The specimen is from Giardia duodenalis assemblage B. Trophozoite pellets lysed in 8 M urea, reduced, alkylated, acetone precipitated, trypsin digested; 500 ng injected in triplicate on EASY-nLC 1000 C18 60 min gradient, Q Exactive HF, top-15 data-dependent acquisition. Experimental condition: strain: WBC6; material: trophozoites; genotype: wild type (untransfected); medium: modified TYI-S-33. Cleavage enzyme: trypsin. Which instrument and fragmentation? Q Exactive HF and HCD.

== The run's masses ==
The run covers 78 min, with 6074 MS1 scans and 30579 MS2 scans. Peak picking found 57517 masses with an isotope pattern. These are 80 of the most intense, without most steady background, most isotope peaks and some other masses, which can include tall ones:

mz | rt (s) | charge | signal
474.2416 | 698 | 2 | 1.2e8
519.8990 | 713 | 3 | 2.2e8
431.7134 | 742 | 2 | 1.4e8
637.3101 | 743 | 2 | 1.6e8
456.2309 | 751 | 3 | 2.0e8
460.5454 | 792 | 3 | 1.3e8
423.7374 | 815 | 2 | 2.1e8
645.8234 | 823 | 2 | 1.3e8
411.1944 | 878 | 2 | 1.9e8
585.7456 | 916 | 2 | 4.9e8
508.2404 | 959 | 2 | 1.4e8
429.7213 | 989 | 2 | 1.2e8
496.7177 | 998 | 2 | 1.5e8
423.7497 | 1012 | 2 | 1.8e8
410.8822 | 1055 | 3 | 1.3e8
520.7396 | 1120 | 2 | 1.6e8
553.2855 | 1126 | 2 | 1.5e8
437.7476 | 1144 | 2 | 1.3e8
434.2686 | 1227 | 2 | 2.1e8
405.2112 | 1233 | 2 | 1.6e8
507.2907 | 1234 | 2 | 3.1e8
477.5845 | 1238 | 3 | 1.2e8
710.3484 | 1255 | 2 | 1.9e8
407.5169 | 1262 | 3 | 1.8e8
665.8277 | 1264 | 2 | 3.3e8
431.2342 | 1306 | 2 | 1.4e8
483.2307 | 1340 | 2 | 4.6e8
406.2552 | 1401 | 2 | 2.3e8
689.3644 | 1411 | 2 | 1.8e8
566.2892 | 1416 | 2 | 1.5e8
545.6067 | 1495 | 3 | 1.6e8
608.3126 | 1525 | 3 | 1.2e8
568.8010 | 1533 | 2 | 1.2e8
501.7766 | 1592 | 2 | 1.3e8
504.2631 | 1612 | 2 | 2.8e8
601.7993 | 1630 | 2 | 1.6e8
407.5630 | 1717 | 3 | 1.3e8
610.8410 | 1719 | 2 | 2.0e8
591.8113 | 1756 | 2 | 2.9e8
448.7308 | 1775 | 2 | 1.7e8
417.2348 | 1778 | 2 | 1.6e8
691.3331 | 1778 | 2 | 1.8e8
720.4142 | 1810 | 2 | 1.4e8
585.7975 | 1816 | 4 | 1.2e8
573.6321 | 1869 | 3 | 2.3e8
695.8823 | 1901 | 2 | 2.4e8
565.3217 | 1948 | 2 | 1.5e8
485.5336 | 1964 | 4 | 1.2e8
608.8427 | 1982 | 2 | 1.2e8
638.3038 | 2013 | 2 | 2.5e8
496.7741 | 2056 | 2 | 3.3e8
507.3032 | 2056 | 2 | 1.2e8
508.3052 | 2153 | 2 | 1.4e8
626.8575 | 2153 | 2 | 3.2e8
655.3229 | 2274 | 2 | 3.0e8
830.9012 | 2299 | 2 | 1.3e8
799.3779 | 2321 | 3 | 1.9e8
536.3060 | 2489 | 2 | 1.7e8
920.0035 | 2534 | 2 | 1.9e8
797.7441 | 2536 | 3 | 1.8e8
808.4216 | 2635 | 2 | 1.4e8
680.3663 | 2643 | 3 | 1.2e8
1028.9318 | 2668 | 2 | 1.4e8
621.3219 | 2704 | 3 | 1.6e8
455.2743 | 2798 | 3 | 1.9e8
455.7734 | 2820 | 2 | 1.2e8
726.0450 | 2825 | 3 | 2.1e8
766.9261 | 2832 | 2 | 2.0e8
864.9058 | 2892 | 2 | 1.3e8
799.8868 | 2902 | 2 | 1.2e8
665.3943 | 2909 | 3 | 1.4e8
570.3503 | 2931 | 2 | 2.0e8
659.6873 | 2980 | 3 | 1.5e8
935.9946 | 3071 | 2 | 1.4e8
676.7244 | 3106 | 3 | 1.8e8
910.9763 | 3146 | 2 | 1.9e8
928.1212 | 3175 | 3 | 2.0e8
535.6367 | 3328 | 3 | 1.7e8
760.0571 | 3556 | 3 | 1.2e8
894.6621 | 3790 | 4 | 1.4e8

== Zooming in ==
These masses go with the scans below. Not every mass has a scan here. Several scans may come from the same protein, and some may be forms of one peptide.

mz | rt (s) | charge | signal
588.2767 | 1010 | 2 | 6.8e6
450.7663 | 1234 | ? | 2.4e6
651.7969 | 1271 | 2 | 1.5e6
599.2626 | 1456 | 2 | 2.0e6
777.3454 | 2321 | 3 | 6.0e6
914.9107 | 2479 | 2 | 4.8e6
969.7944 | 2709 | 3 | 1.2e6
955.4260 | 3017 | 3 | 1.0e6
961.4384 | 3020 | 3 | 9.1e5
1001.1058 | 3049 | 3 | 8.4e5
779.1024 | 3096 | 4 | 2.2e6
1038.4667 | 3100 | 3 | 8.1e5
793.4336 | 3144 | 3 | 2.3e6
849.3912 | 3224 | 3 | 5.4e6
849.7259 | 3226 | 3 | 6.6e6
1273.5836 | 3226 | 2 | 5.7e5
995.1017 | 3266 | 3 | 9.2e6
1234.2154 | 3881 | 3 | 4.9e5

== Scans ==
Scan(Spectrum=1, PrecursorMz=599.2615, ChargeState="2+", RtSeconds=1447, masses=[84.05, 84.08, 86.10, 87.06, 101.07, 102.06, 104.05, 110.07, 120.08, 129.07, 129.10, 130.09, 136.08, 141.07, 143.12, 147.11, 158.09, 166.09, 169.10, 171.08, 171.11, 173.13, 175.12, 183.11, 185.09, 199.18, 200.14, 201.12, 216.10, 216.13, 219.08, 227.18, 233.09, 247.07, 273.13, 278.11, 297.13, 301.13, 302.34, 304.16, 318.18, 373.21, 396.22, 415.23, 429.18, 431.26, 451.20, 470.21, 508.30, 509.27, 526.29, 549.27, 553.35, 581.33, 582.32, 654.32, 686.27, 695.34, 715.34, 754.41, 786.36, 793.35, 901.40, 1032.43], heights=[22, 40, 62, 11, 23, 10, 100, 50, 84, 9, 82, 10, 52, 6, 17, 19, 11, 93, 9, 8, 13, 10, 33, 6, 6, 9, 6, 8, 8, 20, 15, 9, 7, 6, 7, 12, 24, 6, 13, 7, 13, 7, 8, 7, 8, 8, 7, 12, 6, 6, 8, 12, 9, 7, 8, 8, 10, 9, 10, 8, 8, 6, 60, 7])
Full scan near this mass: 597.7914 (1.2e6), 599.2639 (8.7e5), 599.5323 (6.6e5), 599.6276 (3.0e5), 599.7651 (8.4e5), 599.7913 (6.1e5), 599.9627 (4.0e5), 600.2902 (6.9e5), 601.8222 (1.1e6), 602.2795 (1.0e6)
Best candidate: SKAGAGNEADMF - 0.99
Marked peaks:
104.05 immonium M
166.09 y1
120.08 immonium F
901.40 b10
84.08 immonium K-NH3
297.13 y2
84.05 immonium E-H2O
216.13 b2
87.06 immonium N
102.06 immonium E
715.34 b8
786.36 b9
1032.43 b11
451.20 b10++
415.23 b5

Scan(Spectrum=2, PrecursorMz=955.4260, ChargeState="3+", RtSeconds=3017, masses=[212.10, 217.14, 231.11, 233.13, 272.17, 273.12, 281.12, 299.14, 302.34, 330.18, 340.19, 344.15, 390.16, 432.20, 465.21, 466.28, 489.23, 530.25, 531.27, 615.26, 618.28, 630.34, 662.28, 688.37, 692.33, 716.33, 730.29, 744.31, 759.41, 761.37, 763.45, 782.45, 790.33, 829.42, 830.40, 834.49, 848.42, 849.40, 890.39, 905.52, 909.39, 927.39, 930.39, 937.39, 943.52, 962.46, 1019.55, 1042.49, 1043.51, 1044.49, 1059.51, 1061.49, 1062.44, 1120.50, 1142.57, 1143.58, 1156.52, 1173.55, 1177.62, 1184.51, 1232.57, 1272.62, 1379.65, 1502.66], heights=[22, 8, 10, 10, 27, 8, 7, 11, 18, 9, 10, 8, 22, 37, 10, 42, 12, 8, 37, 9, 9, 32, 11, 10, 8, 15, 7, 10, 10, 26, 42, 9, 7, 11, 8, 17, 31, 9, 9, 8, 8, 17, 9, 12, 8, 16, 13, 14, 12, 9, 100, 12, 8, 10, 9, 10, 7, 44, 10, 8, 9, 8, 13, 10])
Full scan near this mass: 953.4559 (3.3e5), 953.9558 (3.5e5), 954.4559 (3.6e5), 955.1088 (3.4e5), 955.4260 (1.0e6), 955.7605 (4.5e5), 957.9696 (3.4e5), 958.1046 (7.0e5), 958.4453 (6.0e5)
Best candidate: SANPYEVEGDWIDDVNPNSMVVC(+57.02)PR at M+1 - 0.99
Marked peaks:
1059.51 y9
1173.55 y10
531.27 y4
432.20 y3
630.34 y5
848.42 y7
272.17 y2
212.10 int. NP
390.16 int. PYE
962.46 y8
1042.49 y9-NH3
489.23 int. PYEV
662.28 b6
299.14 int. PNS
1502.66 y13
744.31 b7-NH3
930.39 b9-NH3
890.39 b8
618.28 int. PYEVE
273.12 b3
1272.62 y11
830.40 y7-H2O
530.25 y9++
1062.44 b10
281.12 int. PNS-H2O
1156.52 y10-NH3

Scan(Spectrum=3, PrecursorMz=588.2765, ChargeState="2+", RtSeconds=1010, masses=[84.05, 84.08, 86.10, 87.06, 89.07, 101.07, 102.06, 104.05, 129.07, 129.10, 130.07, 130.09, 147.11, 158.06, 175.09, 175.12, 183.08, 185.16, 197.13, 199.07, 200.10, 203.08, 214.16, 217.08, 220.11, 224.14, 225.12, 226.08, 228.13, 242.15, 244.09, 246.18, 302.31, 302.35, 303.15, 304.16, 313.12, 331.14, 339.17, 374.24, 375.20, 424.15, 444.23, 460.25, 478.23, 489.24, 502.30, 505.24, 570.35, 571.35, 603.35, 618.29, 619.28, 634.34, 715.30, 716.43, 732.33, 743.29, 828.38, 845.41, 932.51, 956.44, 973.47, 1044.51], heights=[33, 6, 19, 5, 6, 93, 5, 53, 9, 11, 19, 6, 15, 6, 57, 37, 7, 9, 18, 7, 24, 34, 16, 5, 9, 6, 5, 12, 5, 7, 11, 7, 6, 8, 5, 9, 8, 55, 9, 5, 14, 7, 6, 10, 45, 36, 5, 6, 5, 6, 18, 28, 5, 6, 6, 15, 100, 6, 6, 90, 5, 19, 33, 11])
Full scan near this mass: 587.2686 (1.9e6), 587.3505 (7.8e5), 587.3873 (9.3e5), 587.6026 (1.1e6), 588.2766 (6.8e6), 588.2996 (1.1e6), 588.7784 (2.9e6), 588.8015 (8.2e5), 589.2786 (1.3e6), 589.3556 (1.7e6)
Best candidate: MAQLNENAER - 0.99
Source protein: 14-3-3 protein (QR46_1908, A0A132NVK0)
Marked peaks:
732.33 y6
101.07 immonium Q
845.41 y7
175.09 a2
331.14 b3
104.05 immonium M
478.23 y8-H2O++
175.12 y1
489.24 y4
203.08 b2
84.05 immonium E-H2O
973.47 y8
618.29 y5
200.10 int. AQ
86.10 immonium L/I
956.44 y8-NH3
214.16 int. QL-CO
375.20 y3
226.08 int. NE-H2O
1044.51 y9
244.09 int. NE
304.16 y2
242.15 int. QL
715.30 y6-NH3
444.23 b4
828.38 y7-NH3
87.06 immonium N
102.06 immonium E
228.13 int. LN
303.15 a3

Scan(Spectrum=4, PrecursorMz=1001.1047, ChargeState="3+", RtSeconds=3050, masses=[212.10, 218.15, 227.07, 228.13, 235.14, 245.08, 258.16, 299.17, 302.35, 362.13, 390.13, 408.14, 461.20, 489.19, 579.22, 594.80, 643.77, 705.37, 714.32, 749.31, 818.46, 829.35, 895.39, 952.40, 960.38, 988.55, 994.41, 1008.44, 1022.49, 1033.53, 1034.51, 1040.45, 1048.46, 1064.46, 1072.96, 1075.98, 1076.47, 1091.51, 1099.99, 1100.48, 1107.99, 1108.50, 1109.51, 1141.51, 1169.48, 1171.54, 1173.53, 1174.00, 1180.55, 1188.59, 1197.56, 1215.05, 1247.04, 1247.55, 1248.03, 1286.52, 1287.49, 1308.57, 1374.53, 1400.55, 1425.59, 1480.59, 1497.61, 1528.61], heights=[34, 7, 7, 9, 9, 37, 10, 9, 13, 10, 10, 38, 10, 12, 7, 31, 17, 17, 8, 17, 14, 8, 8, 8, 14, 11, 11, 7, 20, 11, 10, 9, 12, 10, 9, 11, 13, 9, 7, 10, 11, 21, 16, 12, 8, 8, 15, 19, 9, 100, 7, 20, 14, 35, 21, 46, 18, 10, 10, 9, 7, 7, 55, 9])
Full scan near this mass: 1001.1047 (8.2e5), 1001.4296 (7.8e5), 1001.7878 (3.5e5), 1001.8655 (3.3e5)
Best candidate: EDYVFM(+15.99)AQLNENAERYDEMVETMR at M+2 - 0.50; EDYVFMAQLNENAERYDEM(+15.99)VETMR at M+2 - 0.25; EDYVFMAQLNENAERYDEMVETM(+15.99)R at M+2 - 0.10
The peaks do not settle the modification site.
Source protein: 14-3-3 protein (QR46_1908, A0A132NVK0)
Marked peaks, assuming the first:
408.14 b3
245.08 b2
1247.55 y20++ isotope
1215.05 y20-CH4SO++
1247.04 y20++
489.19 b4-H2O
994.41 p-H2O+++
390.13 b3-H2O
1064.46 y17++
895.39 y7
227.07 b2-H2O
1099.99 y18++

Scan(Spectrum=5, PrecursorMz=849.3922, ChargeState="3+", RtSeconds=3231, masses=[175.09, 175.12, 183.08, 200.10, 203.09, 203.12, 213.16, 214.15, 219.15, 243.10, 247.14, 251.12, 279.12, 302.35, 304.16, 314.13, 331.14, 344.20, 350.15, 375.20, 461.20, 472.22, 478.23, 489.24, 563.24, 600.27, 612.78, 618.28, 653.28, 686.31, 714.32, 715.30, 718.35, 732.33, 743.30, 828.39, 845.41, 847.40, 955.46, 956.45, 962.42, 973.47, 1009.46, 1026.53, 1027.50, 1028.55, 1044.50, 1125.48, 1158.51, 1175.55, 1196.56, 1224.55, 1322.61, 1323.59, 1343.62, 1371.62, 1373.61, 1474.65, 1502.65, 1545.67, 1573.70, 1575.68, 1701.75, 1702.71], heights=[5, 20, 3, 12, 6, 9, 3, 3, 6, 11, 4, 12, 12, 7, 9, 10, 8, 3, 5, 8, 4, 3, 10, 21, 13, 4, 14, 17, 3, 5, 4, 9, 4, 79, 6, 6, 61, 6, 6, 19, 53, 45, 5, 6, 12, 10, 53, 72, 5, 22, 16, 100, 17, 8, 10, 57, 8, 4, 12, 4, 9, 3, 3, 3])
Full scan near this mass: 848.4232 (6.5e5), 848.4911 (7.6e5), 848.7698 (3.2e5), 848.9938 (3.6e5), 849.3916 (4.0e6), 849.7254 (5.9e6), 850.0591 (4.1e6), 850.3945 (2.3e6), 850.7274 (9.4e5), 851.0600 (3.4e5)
Compared with scan 3, this peptide measures about 1370.62 Da heavier. The peaks in common include scan 3's y2, y3, y4, y5, y6, y7, y8 and y9. Moved by the same mass: that scan's b2 to 1573.70 (b13 here), b3 to 1701.75 (b14 here).
Best candidate: (+42.01)-AEAFTREDYVFMAQLNENAER - 0.99
Source protein: 14-3-3 protein (QR46_1908, A0A132NVK0)
Marked peaks:
1224.55 b10
732.33 y6
1125.48 b9
845.41 y7
1371.62 b11
962.42 b8
1044.50 y9
973.47 y8
1175.55 y10
489.24 y4
175.12 y1
956.45 y8-NH3
618.28 y5
1322.61 y11
1196.56 a10
612.78 b10++
563.24 b9++
251.12 int. FM-CO
1502.65 b12
279.12 int. FM
200.10 int. AQ
243.10 b2
1343.62 a11
478.23 y8-H2O++
314.13 b3
715.30 y6-NH3
1573.70 b13
304.16 y2
331.14 int. MAQ
375.20 y3
828.39 y7-NH3
203.09 int. MA
219.15 int. VF-CO
955.46 y8-H2O
350.15 int. FMA
686.31 b11++
1158.51 y10-NH3
175.09 int. MA-CO
718.35 b6
247.14 int. VF
714.32 y6-H2O
461.20 b4
600.27 y5-H2O
1701.75 b14
472.22 y4-NH3

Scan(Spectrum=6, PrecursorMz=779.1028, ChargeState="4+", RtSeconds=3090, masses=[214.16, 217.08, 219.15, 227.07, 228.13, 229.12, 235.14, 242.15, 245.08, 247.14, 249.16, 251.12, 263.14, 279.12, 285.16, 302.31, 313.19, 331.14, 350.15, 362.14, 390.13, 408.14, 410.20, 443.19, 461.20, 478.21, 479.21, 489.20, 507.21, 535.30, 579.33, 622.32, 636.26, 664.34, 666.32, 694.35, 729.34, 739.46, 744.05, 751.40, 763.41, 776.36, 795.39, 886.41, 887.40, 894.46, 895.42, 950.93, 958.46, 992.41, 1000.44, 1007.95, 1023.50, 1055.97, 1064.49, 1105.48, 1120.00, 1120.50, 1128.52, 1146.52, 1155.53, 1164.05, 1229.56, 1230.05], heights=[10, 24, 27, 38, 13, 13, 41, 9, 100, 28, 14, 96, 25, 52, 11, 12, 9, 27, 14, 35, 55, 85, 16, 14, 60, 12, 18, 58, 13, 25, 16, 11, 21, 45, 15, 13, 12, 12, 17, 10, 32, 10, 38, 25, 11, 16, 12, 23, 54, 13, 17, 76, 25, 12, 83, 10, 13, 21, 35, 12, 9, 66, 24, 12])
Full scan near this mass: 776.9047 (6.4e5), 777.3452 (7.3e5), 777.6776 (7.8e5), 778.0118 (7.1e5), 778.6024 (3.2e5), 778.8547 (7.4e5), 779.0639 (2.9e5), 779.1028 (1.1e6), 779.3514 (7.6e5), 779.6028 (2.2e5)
Best candidate: EDYVFMAQLNENAERYDEMVETMRK at M+2 - 0.99
Source protein: 14-3-3 protein (QR46_1908, A0A132NVK0)
Marked peaks:
245.08 b2
251.12 int. FM-CO
408.14 b3
1064.49 y17++
1007.95 y16++
1164.05 y19++
489.20 b4-H2O
390.13 b3-H2O
279.12 int. FM
664.34 y5
235.14 int. YV-CO
227.07 b2-H2O
362.14 int. ETM
1128.52 y18++
763.41 y6
247.14 int. VF
219.15 int. VF-CO
331.14 int. MAQ
886.41 y14++
263.14 int. YV
535.30 y4
1023.50 y8
217.08 a2
1229.56 y20++
950.93 y15++
1120.50 y18-NH3++ isotope
636.26 b5-H2O
479.21 a4
894.46 y7
350.15 int. FMA
1120.00 y18-NH3++
228.13 int. LN
507.21 b4
229.12 int. VE
1055.97 y17-NH3++
729.34 y11++
478.21 int. FMAQ
214.16 int. QL-CO
776.36 y19+++
1155.53 y19-NH3++
242.15 int. QL
313.19 int. AQL

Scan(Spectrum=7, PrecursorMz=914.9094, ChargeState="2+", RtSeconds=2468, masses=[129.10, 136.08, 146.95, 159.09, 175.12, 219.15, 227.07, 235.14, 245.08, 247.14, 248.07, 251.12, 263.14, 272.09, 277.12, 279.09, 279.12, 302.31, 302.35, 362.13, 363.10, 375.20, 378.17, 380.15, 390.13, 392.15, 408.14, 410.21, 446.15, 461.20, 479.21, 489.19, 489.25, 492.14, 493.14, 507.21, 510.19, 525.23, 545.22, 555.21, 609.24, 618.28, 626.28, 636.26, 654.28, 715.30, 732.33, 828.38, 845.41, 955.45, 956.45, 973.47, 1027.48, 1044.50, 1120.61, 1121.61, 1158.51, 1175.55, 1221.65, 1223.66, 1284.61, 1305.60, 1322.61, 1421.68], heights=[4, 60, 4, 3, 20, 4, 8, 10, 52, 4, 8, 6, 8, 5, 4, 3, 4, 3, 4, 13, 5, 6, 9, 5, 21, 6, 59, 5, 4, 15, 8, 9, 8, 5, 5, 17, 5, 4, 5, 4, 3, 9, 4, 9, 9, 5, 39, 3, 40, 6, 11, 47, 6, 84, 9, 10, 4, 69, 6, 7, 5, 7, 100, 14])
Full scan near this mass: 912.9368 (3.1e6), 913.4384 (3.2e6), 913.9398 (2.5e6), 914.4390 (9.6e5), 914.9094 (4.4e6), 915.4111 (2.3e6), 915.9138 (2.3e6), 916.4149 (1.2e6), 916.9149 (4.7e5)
Against scan 3, the neutral mass is about 653.27 Da heavier. Shared peaks include scan 3's y1, y3, y5, y6, y7, y8 and y9.
Best candidate: EDYVFMAQLNENAER - 0.99
Source protein: 14-3-3 protein (QR46_1908, A0A132NVK0)
Marked peaks:
1322.61 y11
1044.50 y9
1175.55 y10
136.08 immonium Y
408.14 b3
245.08 b2
973.47 y8
845.41 y7
732.33 y6
390.13 b3-H2O
175.12 y1
507.21 b4
1421.68 y12
956.45 y8-NH3
235.14 int. YV-CO
489.19 b4-H2O
636.26 b5-H2O
654.28 b5
618.28 y5
378.17 int. DYV
263.14 int. YV
227.07 b2-H2O
479.21 a4
955.45 y8-H2O
1027.48 y9-NH3
375.20 y3
410.21 int. YVF
715.30 y6-NH3
380.15 a3
525.23 int. DYVF
247.14 int. VF
1158.51 y10-NH3
219.15 int. VF-CO
828.38 y7-NH3

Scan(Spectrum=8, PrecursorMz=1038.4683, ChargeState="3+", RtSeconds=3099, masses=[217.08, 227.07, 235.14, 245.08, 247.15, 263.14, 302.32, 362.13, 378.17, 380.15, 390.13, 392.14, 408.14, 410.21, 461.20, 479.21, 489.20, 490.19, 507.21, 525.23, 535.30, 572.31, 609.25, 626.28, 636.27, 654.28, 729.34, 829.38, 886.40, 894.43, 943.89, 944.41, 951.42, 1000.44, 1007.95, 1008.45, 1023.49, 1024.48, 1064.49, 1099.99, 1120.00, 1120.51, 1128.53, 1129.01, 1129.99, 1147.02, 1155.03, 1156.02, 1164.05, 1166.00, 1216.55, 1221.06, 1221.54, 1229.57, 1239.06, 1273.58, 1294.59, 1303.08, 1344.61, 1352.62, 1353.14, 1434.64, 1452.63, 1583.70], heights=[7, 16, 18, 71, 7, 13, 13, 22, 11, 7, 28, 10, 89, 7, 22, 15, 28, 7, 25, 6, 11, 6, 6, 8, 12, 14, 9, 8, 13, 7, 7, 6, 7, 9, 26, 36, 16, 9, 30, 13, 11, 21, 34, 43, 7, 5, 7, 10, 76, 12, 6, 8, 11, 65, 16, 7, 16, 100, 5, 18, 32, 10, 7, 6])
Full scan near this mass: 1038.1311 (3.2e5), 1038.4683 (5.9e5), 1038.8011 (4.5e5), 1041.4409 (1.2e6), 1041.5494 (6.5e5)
Best candidate: EDYVFMAQLNENAERYDEMVETMRK at M+2 - 0.99
Source protein: 14-3-3 protein (QR46_1908, A0A132NVK0)
Marked peaks:
1303.08 y21++
408.14 b3
1164.05 y19++
245.08 b2
1229.57 y20++
1008.45 y16++ isotope
1128.53 y18++
1064.49 y17++
390.13 b3-H2O
489.20 b4-H2O
1007.95 y16++
507.21 b4
1120.51 y9-H2O
235.14 int. YV-CO
1352.62 y22++
1294.59 y21-NH3++
1023.49 y8
227.07 b2-H2O
479.21 a4
654.28 b5
263.14 int. YV
886.40 y14++
636.27 b5-H2O
1166.00 b19-H2O++
1120.00 y18-NH3++
378.17 int. DYV
535.30 y4
729.34 y11++
626.28 a5
1221.06 y20-NH3++
829.38 y13++
1155.03 y19-H2O++
247.15 int. VF
380.15 a3
410.21 int. YVF
217.08 a2
525.23 int. DYVF

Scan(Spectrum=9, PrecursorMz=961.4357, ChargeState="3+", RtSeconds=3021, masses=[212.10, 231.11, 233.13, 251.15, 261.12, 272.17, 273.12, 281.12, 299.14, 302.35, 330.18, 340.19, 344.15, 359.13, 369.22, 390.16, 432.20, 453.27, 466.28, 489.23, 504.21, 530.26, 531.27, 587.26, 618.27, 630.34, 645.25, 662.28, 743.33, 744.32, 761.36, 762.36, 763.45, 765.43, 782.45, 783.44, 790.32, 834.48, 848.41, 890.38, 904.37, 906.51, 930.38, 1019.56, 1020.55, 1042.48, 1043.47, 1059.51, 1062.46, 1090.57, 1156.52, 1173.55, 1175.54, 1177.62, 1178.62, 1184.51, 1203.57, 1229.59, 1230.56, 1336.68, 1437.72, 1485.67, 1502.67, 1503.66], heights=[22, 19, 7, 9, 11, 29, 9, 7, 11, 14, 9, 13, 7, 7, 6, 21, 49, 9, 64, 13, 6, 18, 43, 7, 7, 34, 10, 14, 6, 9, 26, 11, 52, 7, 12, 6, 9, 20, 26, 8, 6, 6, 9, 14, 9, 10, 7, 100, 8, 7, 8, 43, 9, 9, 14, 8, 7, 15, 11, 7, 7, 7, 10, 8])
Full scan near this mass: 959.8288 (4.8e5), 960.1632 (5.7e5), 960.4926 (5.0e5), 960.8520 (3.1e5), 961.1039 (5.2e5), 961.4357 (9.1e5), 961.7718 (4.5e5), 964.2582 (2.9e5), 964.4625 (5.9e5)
Best candidate: SANPYEVEGDW(+15.99)IDDVNPNSMVVC(+57.02)PR at M+3 - 0.90
Marked peaks:
1059.51 y9
432.20 y3
531.27 y4
1173.55 y10
630.34 y5
272.17 y2
848.41 y7
212.10 int. NP
390.16 int. PYE
530.26 y9++
662.28 b6
489.23 int. PYEV
299.14 int. PNS
261.12 int. PY
645.25 b6-NH3
1042.48 y9-NH3
1502.67 y13
744.32 b7-NH3
273.12 b3
930.38 b9-NH3
1156.52 y10-NH3
890.38 b8
233.13 int. PY-CO
281.12 int. PNS-H2O
504.21 int. NPYE
743.33 b7-H2O

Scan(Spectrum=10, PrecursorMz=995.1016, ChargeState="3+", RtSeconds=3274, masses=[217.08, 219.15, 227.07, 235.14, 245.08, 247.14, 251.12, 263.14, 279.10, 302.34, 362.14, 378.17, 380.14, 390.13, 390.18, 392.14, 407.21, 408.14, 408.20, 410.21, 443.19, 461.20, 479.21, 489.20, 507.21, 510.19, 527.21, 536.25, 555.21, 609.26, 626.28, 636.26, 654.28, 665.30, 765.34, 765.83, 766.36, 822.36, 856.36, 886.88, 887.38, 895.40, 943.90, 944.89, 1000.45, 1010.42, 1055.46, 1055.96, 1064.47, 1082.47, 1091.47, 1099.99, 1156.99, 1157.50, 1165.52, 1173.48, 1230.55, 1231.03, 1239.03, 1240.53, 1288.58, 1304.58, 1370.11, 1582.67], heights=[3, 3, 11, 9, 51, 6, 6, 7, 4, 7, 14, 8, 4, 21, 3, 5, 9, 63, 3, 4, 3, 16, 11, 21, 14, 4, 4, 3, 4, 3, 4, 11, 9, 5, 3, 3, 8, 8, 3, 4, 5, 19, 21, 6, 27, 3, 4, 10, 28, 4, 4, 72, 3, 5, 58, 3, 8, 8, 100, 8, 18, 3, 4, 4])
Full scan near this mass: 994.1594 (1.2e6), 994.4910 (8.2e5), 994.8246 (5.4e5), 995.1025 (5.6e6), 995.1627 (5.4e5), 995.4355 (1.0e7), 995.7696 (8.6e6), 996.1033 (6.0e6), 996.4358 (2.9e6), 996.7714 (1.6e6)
Compared with scan 7, the neutral mass is about 1154.48 Da heavier. The peaks in common include that scan's b2, b3, b4 and b5.
Best candidate: EDYVFMAQLNENAERYDEMVETMR - 0.99
Source protein: 14-3-3 protein (QR46_1908, A0A132NVK0)
Marked peaks:
1239.03 y20++
1099.99 y18++
408.14 b3
1165.52 y19++
245.08 b2
1064.47 y17++
1000.45 y16++
390.13 b3-H2O
489.20 b4-H2O
943.90 y15++
895.40 y7
1288.58 y21++
362.14 int. ETM
507.21 b4
636.26 b5-H2O
227.07 b2-H2O
479.21 a4
1055.96 y17-NH3++
235.14 int. YV-CO
407.21 y3
654.28 b5
766.36 y6
378.17 int. DYV
822.36 y13++
263.14 int. YV
247.14 int. VF
665.30 y10++
887.38 y14++ isotope
626.28 a5
1055.46 y17-H2O++
1091.47 y18-NH3++
279.10 int. DY
410.21 int. YVF
886.88 y14++
1370.11 y22++
380.14 a3
765.34 y12++
1173.48 y9
856.36 b7
1156.99 y19-NH3++
1010.42 y8
536.25 y4
217.08 a2
219.15 int. VF-CO
390.18 y3-NH3

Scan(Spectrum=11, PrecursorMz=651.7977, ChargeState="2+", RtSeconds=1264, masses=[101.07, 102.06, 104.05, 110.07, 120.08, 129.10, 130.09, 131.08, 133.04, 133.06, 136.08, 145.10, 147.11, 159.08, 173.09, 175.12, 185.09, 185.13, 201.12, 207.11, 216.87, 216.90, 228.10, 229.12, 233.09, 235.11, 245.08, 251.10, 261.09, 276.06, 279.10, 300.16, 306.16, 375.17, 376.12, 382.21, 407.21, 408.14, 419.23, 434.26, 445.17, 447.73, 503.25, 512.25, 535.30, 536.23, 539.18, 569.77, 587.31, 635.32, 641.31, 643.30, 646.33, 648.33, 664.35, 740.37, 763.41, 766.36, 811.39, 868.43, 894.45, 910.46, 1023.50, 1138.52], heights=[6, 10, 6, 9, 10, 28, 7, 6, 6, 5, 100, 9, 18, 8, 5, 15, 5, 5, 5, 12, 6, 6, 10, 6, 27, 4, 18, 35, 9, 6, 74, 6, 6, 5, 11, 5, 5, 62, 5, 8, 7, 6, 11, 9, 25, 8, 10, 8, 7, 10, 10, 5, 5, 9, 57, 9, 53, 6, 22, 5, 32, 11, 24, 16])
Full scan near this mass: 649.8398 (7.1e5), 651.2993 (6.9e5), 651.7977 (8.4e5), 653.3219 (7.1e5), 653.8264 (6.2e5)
Best candidate: YDEMVETMRK at M+1 - 0.99
Source protein: 14-3-3 protein (QR46_1908, A0A132NVK0)
Marked peaks:
136.08 immonium Y
279.10 b2
408.14 b3
664.35 y5
763.41 y6
251.10 a2
894.45 y7
129.10 y1-H2O
535.30 y4
1023.50 y8
147.11 y1
245.08 int. DE
1138.52 y9
503.25 y8-H2O++
376.12 int. DEM
539.18 b4
102.06 immonium E
512.25 y8++
261.09 b2-H2O
569.77 y9++
434.26 y3
130.09 y1-NH3
447.73 y7++
104.05 immonium M
229.12 int. VE
201.12 int. VE-CO
382.21 y6++
646.33 y5-H2O

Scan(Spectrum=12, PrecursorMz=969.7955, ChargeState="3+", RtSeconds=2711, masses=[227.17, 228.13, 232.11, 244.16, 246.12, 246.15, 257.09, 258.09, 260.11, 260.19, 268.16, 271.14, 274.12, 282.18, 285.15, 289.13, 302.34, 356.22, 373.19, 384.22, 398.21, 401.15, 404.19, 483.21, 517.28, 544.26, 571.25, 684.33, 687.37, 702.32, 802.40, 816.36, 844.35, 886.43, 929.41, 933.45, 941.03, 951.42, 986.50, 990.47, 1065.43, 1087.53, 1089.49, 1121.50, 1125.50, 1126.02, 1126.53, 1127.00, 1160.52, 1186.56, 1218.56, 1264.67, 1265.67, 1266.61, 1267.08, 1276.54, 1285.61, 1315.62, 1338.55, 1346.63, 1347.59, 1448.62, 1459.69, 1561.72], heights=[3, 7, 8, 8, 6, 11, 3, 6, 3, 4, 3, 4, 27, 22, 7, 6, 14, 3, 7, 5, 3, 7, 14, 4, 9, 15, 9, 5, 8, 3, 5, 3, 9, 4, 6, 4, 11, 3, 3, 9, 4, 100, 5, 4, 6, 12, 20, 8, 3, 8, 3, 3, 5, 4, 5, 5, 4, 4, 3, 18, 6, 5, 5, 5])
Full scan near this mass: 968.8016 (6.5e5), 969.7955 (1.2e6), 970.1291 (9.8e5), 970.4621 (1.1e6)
Best candidate: INGVC(+57.02)KPC(+57.02)PTTGYIC(+57.02)VPGMDAVIC(+57.02)PK - 0.99
Marked peaks:
1087.53 y10
1346.63 y12
544.26 b5
404.19 y3
990.47 y9
517.28 y4
571.25 int. PGMDAV
687.37 y6
244.16 y2
228.13 b2
285.15 b3
373.19 int. IC(+57.02)V
401.15 int. PGMD
929.41 b8
384.22 b4
1459.69 y13
802.40 y7
1561.72 b14
271.14 int. NGV
1285.61 b12
933.45 y8
356.22 a4

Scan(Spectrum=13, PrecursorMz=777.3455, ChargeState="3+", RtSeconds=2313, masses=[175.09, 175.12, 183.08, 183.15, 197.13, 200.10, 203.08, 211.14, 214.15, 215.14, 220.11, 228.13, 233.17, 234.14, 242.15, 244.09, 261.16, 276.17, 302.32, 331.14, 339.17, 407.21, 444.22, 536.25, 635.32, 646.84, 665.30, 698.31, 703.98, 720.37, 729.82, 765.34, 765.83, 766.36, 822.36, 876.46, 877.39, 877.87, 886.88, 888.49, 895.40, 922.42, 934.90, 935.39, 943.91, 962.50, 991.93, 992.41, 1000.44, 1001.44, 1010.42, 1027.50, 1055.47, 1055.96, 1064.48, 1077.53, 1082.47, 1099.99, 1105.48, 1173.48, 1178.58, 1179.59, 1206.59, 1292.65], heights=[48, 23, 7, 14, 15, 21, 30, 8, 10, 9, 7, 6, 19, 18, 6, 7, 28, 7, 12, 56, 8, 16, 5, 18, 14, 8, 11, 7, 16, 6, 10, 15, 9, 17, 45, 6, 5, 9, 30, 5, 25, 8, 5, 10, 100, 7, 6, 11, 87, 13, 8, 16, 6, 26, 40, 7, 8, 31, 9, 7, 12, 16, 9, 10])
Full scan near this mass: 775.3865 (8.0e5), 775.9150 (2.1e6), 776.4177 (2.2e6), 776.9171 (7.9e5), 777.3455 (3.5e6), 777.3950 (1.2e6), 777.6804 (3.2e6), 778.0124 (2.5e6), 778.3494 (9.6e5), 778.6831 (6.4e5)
Relative to scan 10, this peptide measures about 653.27 Da lighter. The peaks in common include scan 10's y10++, y12++, y13++, y14++, y15++, y16++, y17++ and y18++.
Best candidate: MAQLNENAERYDEMVETMR - 0.99
Source protein: 14-3-3 protein (QR46_1908, A0A132NVK0)
Marked peaks:
943.91 y15++
1000.44 y16++
331.14 b3
175.09 a2
822.36 y13++
1064.48 y17++
1099.99 y18++
886.88 y14++
203.08 b2
1055.96 y17-NH3++
895.40 y7
175.12 y1
200.10 int. AQ
536.25 y4
766.36 y6
407.21 y3
765.34 y12++
635.32 y5
1001.44 b9
665.30 y10++
992.41 y8-H2O
214.15 int. QL-CO
729.82 y11++
935.39 y15-NH3++
877.87 y14-H2O++
1010.42 y8
1173.48 y9
244.09 int. NE
1055.47 y17-H2O++
991.93 y16-NH3++
228.13 int. LN
242.15 int. QL
934.90 y15-H2O++
877.39 y7-H2O
444.22 b4

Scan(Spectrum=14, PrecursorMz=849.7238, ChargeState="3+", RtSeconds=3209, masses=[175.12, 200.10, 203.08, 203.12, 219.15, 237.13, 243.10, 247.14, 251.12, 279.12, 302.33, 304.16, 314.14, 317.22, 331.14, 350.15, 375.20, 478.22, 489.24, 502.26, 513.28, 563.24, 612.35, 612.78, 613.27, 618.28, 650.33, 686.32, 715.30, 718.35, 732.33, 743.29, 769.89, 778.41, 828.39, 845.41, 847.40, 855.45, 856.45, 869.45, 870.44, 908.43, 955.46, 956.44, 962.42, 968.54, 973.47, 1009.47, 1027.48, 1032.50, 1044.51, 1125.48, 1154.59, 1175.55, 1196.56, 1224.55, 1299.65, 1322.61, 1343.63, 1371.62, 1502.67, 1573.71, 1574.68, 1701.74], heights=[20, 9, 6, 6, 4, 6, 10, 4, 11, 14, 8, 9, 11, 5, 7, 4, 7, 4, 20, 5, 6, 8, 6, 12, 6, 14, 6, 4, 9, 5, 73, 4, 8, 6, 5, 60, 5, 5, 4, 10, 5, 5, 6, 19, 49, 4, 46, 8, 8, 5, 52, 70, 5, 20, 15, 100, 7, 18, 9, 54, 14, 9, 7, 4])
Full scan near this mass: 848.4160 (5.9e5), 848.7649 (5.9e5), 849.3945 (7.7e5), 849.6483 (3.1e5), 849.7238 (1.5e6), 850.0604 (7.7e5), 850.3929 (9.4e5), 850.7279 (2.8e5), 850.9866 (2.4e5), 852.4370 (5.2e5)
Against scan 5, this peptide measures about 0.99 Da heavier. Recurring here: scan 5's y4, y5, y6, y7, y8, y9, y10 and y11. Shifted by that mass: scan 5's b13 to 1574.68.
Best candidate: (+43.01)-AEAFTREDYVFMAQLNENAER - 0.85; anything else - 0.15
Source protein: 14-3-3 protein (QR46_1908, A0A132NVK0)
Marked peaks:
732.33 y6
845.41 y7
1044.51 y9
973.47 y8
175.12 y1
1175.55 y10
489.24 y4
956.44 y8-NH3
1322.61 y11
279.12 int. FM
618.28 y5
251.12 int. FM-CO
715.30 y6-NH3
200.10 int. AQ
304.16 y2
563.24 b5
1027.48 y9-NH3
331.14 int. MAQ
375.20 y3
1574.68 b13
203.08 int. MA
955.46 y8-H2O
828.39 y7-NH3
350.15 int. FMA
219.15 int. VF-CO
247.14 int. VF

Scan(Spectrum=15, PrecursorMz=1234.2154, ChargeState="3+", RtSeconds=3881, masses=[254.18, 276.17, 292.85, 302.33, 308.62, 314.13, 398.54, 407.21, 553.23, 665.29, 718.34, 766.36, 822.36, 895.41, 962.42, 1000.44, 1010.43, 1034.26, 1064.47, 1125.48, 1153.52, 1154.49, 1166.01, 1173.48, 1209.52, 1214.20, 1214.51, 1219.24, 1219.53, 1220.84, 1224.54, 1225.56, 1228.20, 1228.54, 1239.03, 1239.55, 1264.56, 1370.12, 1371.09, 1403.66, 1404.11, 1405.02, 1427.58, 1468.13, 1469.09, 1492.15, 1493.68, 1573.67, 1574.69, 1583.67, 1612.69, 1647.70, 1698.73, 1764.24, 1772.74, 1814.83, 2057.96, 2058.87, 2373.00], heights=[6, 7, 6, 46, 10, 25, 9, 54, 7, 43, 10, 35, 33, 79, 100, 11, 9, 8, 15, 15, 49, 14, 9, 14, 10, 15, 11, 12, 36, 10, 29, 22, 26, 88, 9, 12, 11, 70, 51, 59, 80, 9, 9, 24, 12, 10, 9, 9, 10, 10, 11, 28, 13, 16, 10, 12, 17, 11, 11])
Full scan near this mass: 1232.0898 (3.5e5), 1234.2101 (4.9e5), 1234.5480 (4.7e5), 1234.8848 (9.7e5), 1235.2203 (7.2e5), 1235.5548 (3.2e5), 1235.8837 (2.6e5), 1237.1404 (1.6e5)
Compared with scan 5, this peptide measures about 1154.47 Da heavier. Recurring here: that scan's b3, b6, b8, b9 and b10. Moved by the same mass: scan 5's y5 to 1772.74 (y14 here).
Best candidate: (+42.01)-AEAFTREDYVFMAQLNENAERYDEMVETMR - 0.99
Source protein: 14-3-3 protein (QR46_1908, A0A132NVK0)
Marked peaks:
962.42 b8
1228.54 p-NH3+++
895.41 y7
1370.12 y22++
407.21 y3
1153.52 y28+++
665.29 y10++
766.36 y6
822.36 y13++
1224.54 b10
1647.70 b27++
1228.20 p-H2O+++
314.13 b3
1468.13 b24++
2057.96 b17
1125.48 b9
1064.47 y17++
1173.48 y9
1814.83 b15
1264.56 b21++
1000.44 y16++
1492.15 y24++
1574.69 b26-NH3++
718.34 b6
1772.74 y14
1010.43 y8
1239.03 y20++

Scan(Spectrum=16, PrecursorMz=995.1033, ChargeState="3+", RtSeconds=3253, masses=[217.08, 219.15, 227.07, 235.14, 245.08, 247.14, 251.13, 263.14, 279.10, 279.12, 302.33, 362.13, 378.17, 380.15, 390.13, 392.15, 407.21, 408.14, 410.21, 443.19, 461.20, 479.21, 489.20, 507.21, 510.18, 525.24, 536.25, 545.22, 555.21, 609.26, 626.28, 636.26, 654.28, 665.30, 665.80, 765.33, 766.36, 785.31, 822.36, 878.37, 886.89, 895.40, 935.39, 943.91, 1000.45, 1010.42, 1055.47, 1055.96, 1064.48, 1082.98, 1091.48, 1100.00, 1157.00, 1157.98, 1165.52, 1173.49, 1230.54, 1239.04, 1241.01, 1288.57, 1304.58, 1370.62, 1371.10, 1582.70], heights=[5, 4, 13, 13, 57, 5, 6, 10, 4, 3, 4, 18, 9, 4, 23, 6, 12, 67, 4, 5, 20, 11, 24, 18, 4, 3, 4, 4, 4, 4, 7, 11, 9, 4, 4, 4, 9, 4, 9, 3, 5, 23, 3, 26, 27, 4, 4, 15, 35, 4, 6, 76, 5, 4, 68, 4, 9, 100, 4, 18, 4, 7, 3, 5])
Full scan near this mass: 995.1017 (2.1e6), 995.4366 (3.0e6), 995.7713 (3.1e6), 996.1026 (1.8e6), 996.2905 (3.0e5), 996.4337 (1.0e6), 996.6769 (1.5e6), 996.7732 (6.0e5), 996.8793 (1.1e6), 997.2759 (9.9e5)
The same precursor as scan 10 and at about the same time. The peaks in common include scan 10's y14++, y15++, y16++, y17++, y18++, y19++, y20++ and y21++.
Best candidate: EDYVFMAQLNENAERYDEMVETMR - 0.99
Source protein: 14-3-3 protein (QR46_1908, A0A132NVK0)
Marked peaks:
1239.04 y20++
1100.00 y18++
1165.52 y19++
408.14 b3
245.08 b2
1064.48 y17++
1000.45 y16++
943.91 y15++
489.20 b4-H2O
390.13 b3-H2O
895.40 y7
1288.57 y21++
507.21 b4
1055.96 y17-NH3++
227.07 b2-H2O
235.14 int. YV-CO
407.21 y3
479.21 a4
636.26 b5-H2O
263.14 int. YV
1230.54 y20-NH3++
654.28 b5
822.36 y13++
766.36 y6
378.17 int. DYV
626.28 a5
1091.48 y18-NH3++
1157.00 y19-NH3++
217.08 a2
886.89 y14++
247.14 int. VF
536.25 y4
279.10 int. DY
410.21 int. YVF
1173.49 y9
1055.47 y17-H2O++
665.80 y10++ isotope
665.30 y10++
1010.42 y8
785.31 b6
219.15 int. VF-CO
380.15 a3
935.39 y15-NH3++
525.24 int. DYVF
279.12 int. FM
878.37 y7-NH3

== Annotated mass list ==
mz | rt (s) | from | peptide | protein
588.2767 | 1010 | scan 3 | MAQLNENAER | 14-3-3 protein (A0A132NVK0)
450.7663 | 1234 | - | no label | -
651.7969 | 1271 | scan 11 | YDEMVETMRK at M+1 | 14-3-3 protein (A0A132NVK0)
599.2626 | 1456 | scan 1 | SKAGAGNEADMF | -
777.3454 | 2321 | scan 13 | MAQLNENAERYDEMVETMR | 14-3-3 protein (A0A132NVK0)
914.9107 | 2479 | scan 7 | EDYVFMAQLNENAER | 14-3-3 protein (A0A132NVK0)
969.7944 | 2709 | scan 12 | INGVC(+57.02)KPC(+57.02)PTTGYIC(+57.02)VPGMDAVIC(+57.02)PK | -
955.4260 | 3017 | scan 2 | SANPYEVEGDWIDDVNPNSMVVC(+57.02)PR at M+1 | -
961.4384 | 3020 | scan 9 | SANPYEVEGDW(+15.99)IDDVNPNSMVVC(+57.02)PR at M+3 | -
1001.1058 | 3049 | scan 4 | EDYVFM(+15.99)AQLNENAERYDEMVETMR at M+2 (site uncertain) | 14-3-3 protein (A0A132NVK0)
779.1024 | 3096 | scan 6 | EDYVFMAQLNENAERYDEMVETMRK at M+2 | 14-3-3 protein (A0A132NVK0)
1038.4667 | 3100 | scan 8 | EDYVFMAQLNENAERYDEMVETMRK at M+2 | 14-3-3 protein (A0A132NVK0)
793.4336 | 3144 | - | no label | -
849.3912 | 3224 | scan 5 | (+42.01)-AEAFTREDYVFMAQLNENAER | 14-3-3 protein (A0A132NVK0)
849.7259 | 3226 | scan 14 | (+43.01)-AEAFTREDYVFMAQLNENAER | 14-3-3 protein (A0A132NVK0)
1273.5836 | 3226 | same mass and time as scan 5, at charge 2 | (+42.01)-AEAFTREDYVFMAQLNENAER | 14-3-3 protein (A0A132NVK0)
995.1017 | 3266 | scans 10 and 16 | EDYVFMAQLNENAERYDEMVETMR | 14-3-3 protein (A0A132NVK0)
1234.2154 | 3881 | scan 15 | (+42.01)-AEAFTREDYVFMAQLNENAERYDEMVETMR | 14-3-3 protein (A0A132NVK0)

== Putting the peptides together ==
- Scans 3, 4, 5, 6, 7, 8, 10, 11, 13, 14, 15 and 16: 8 peptides of 14-3-3 protein (QR46_1908, A0A132NVK0). These scans cover residues 2-32 of its 248 residues.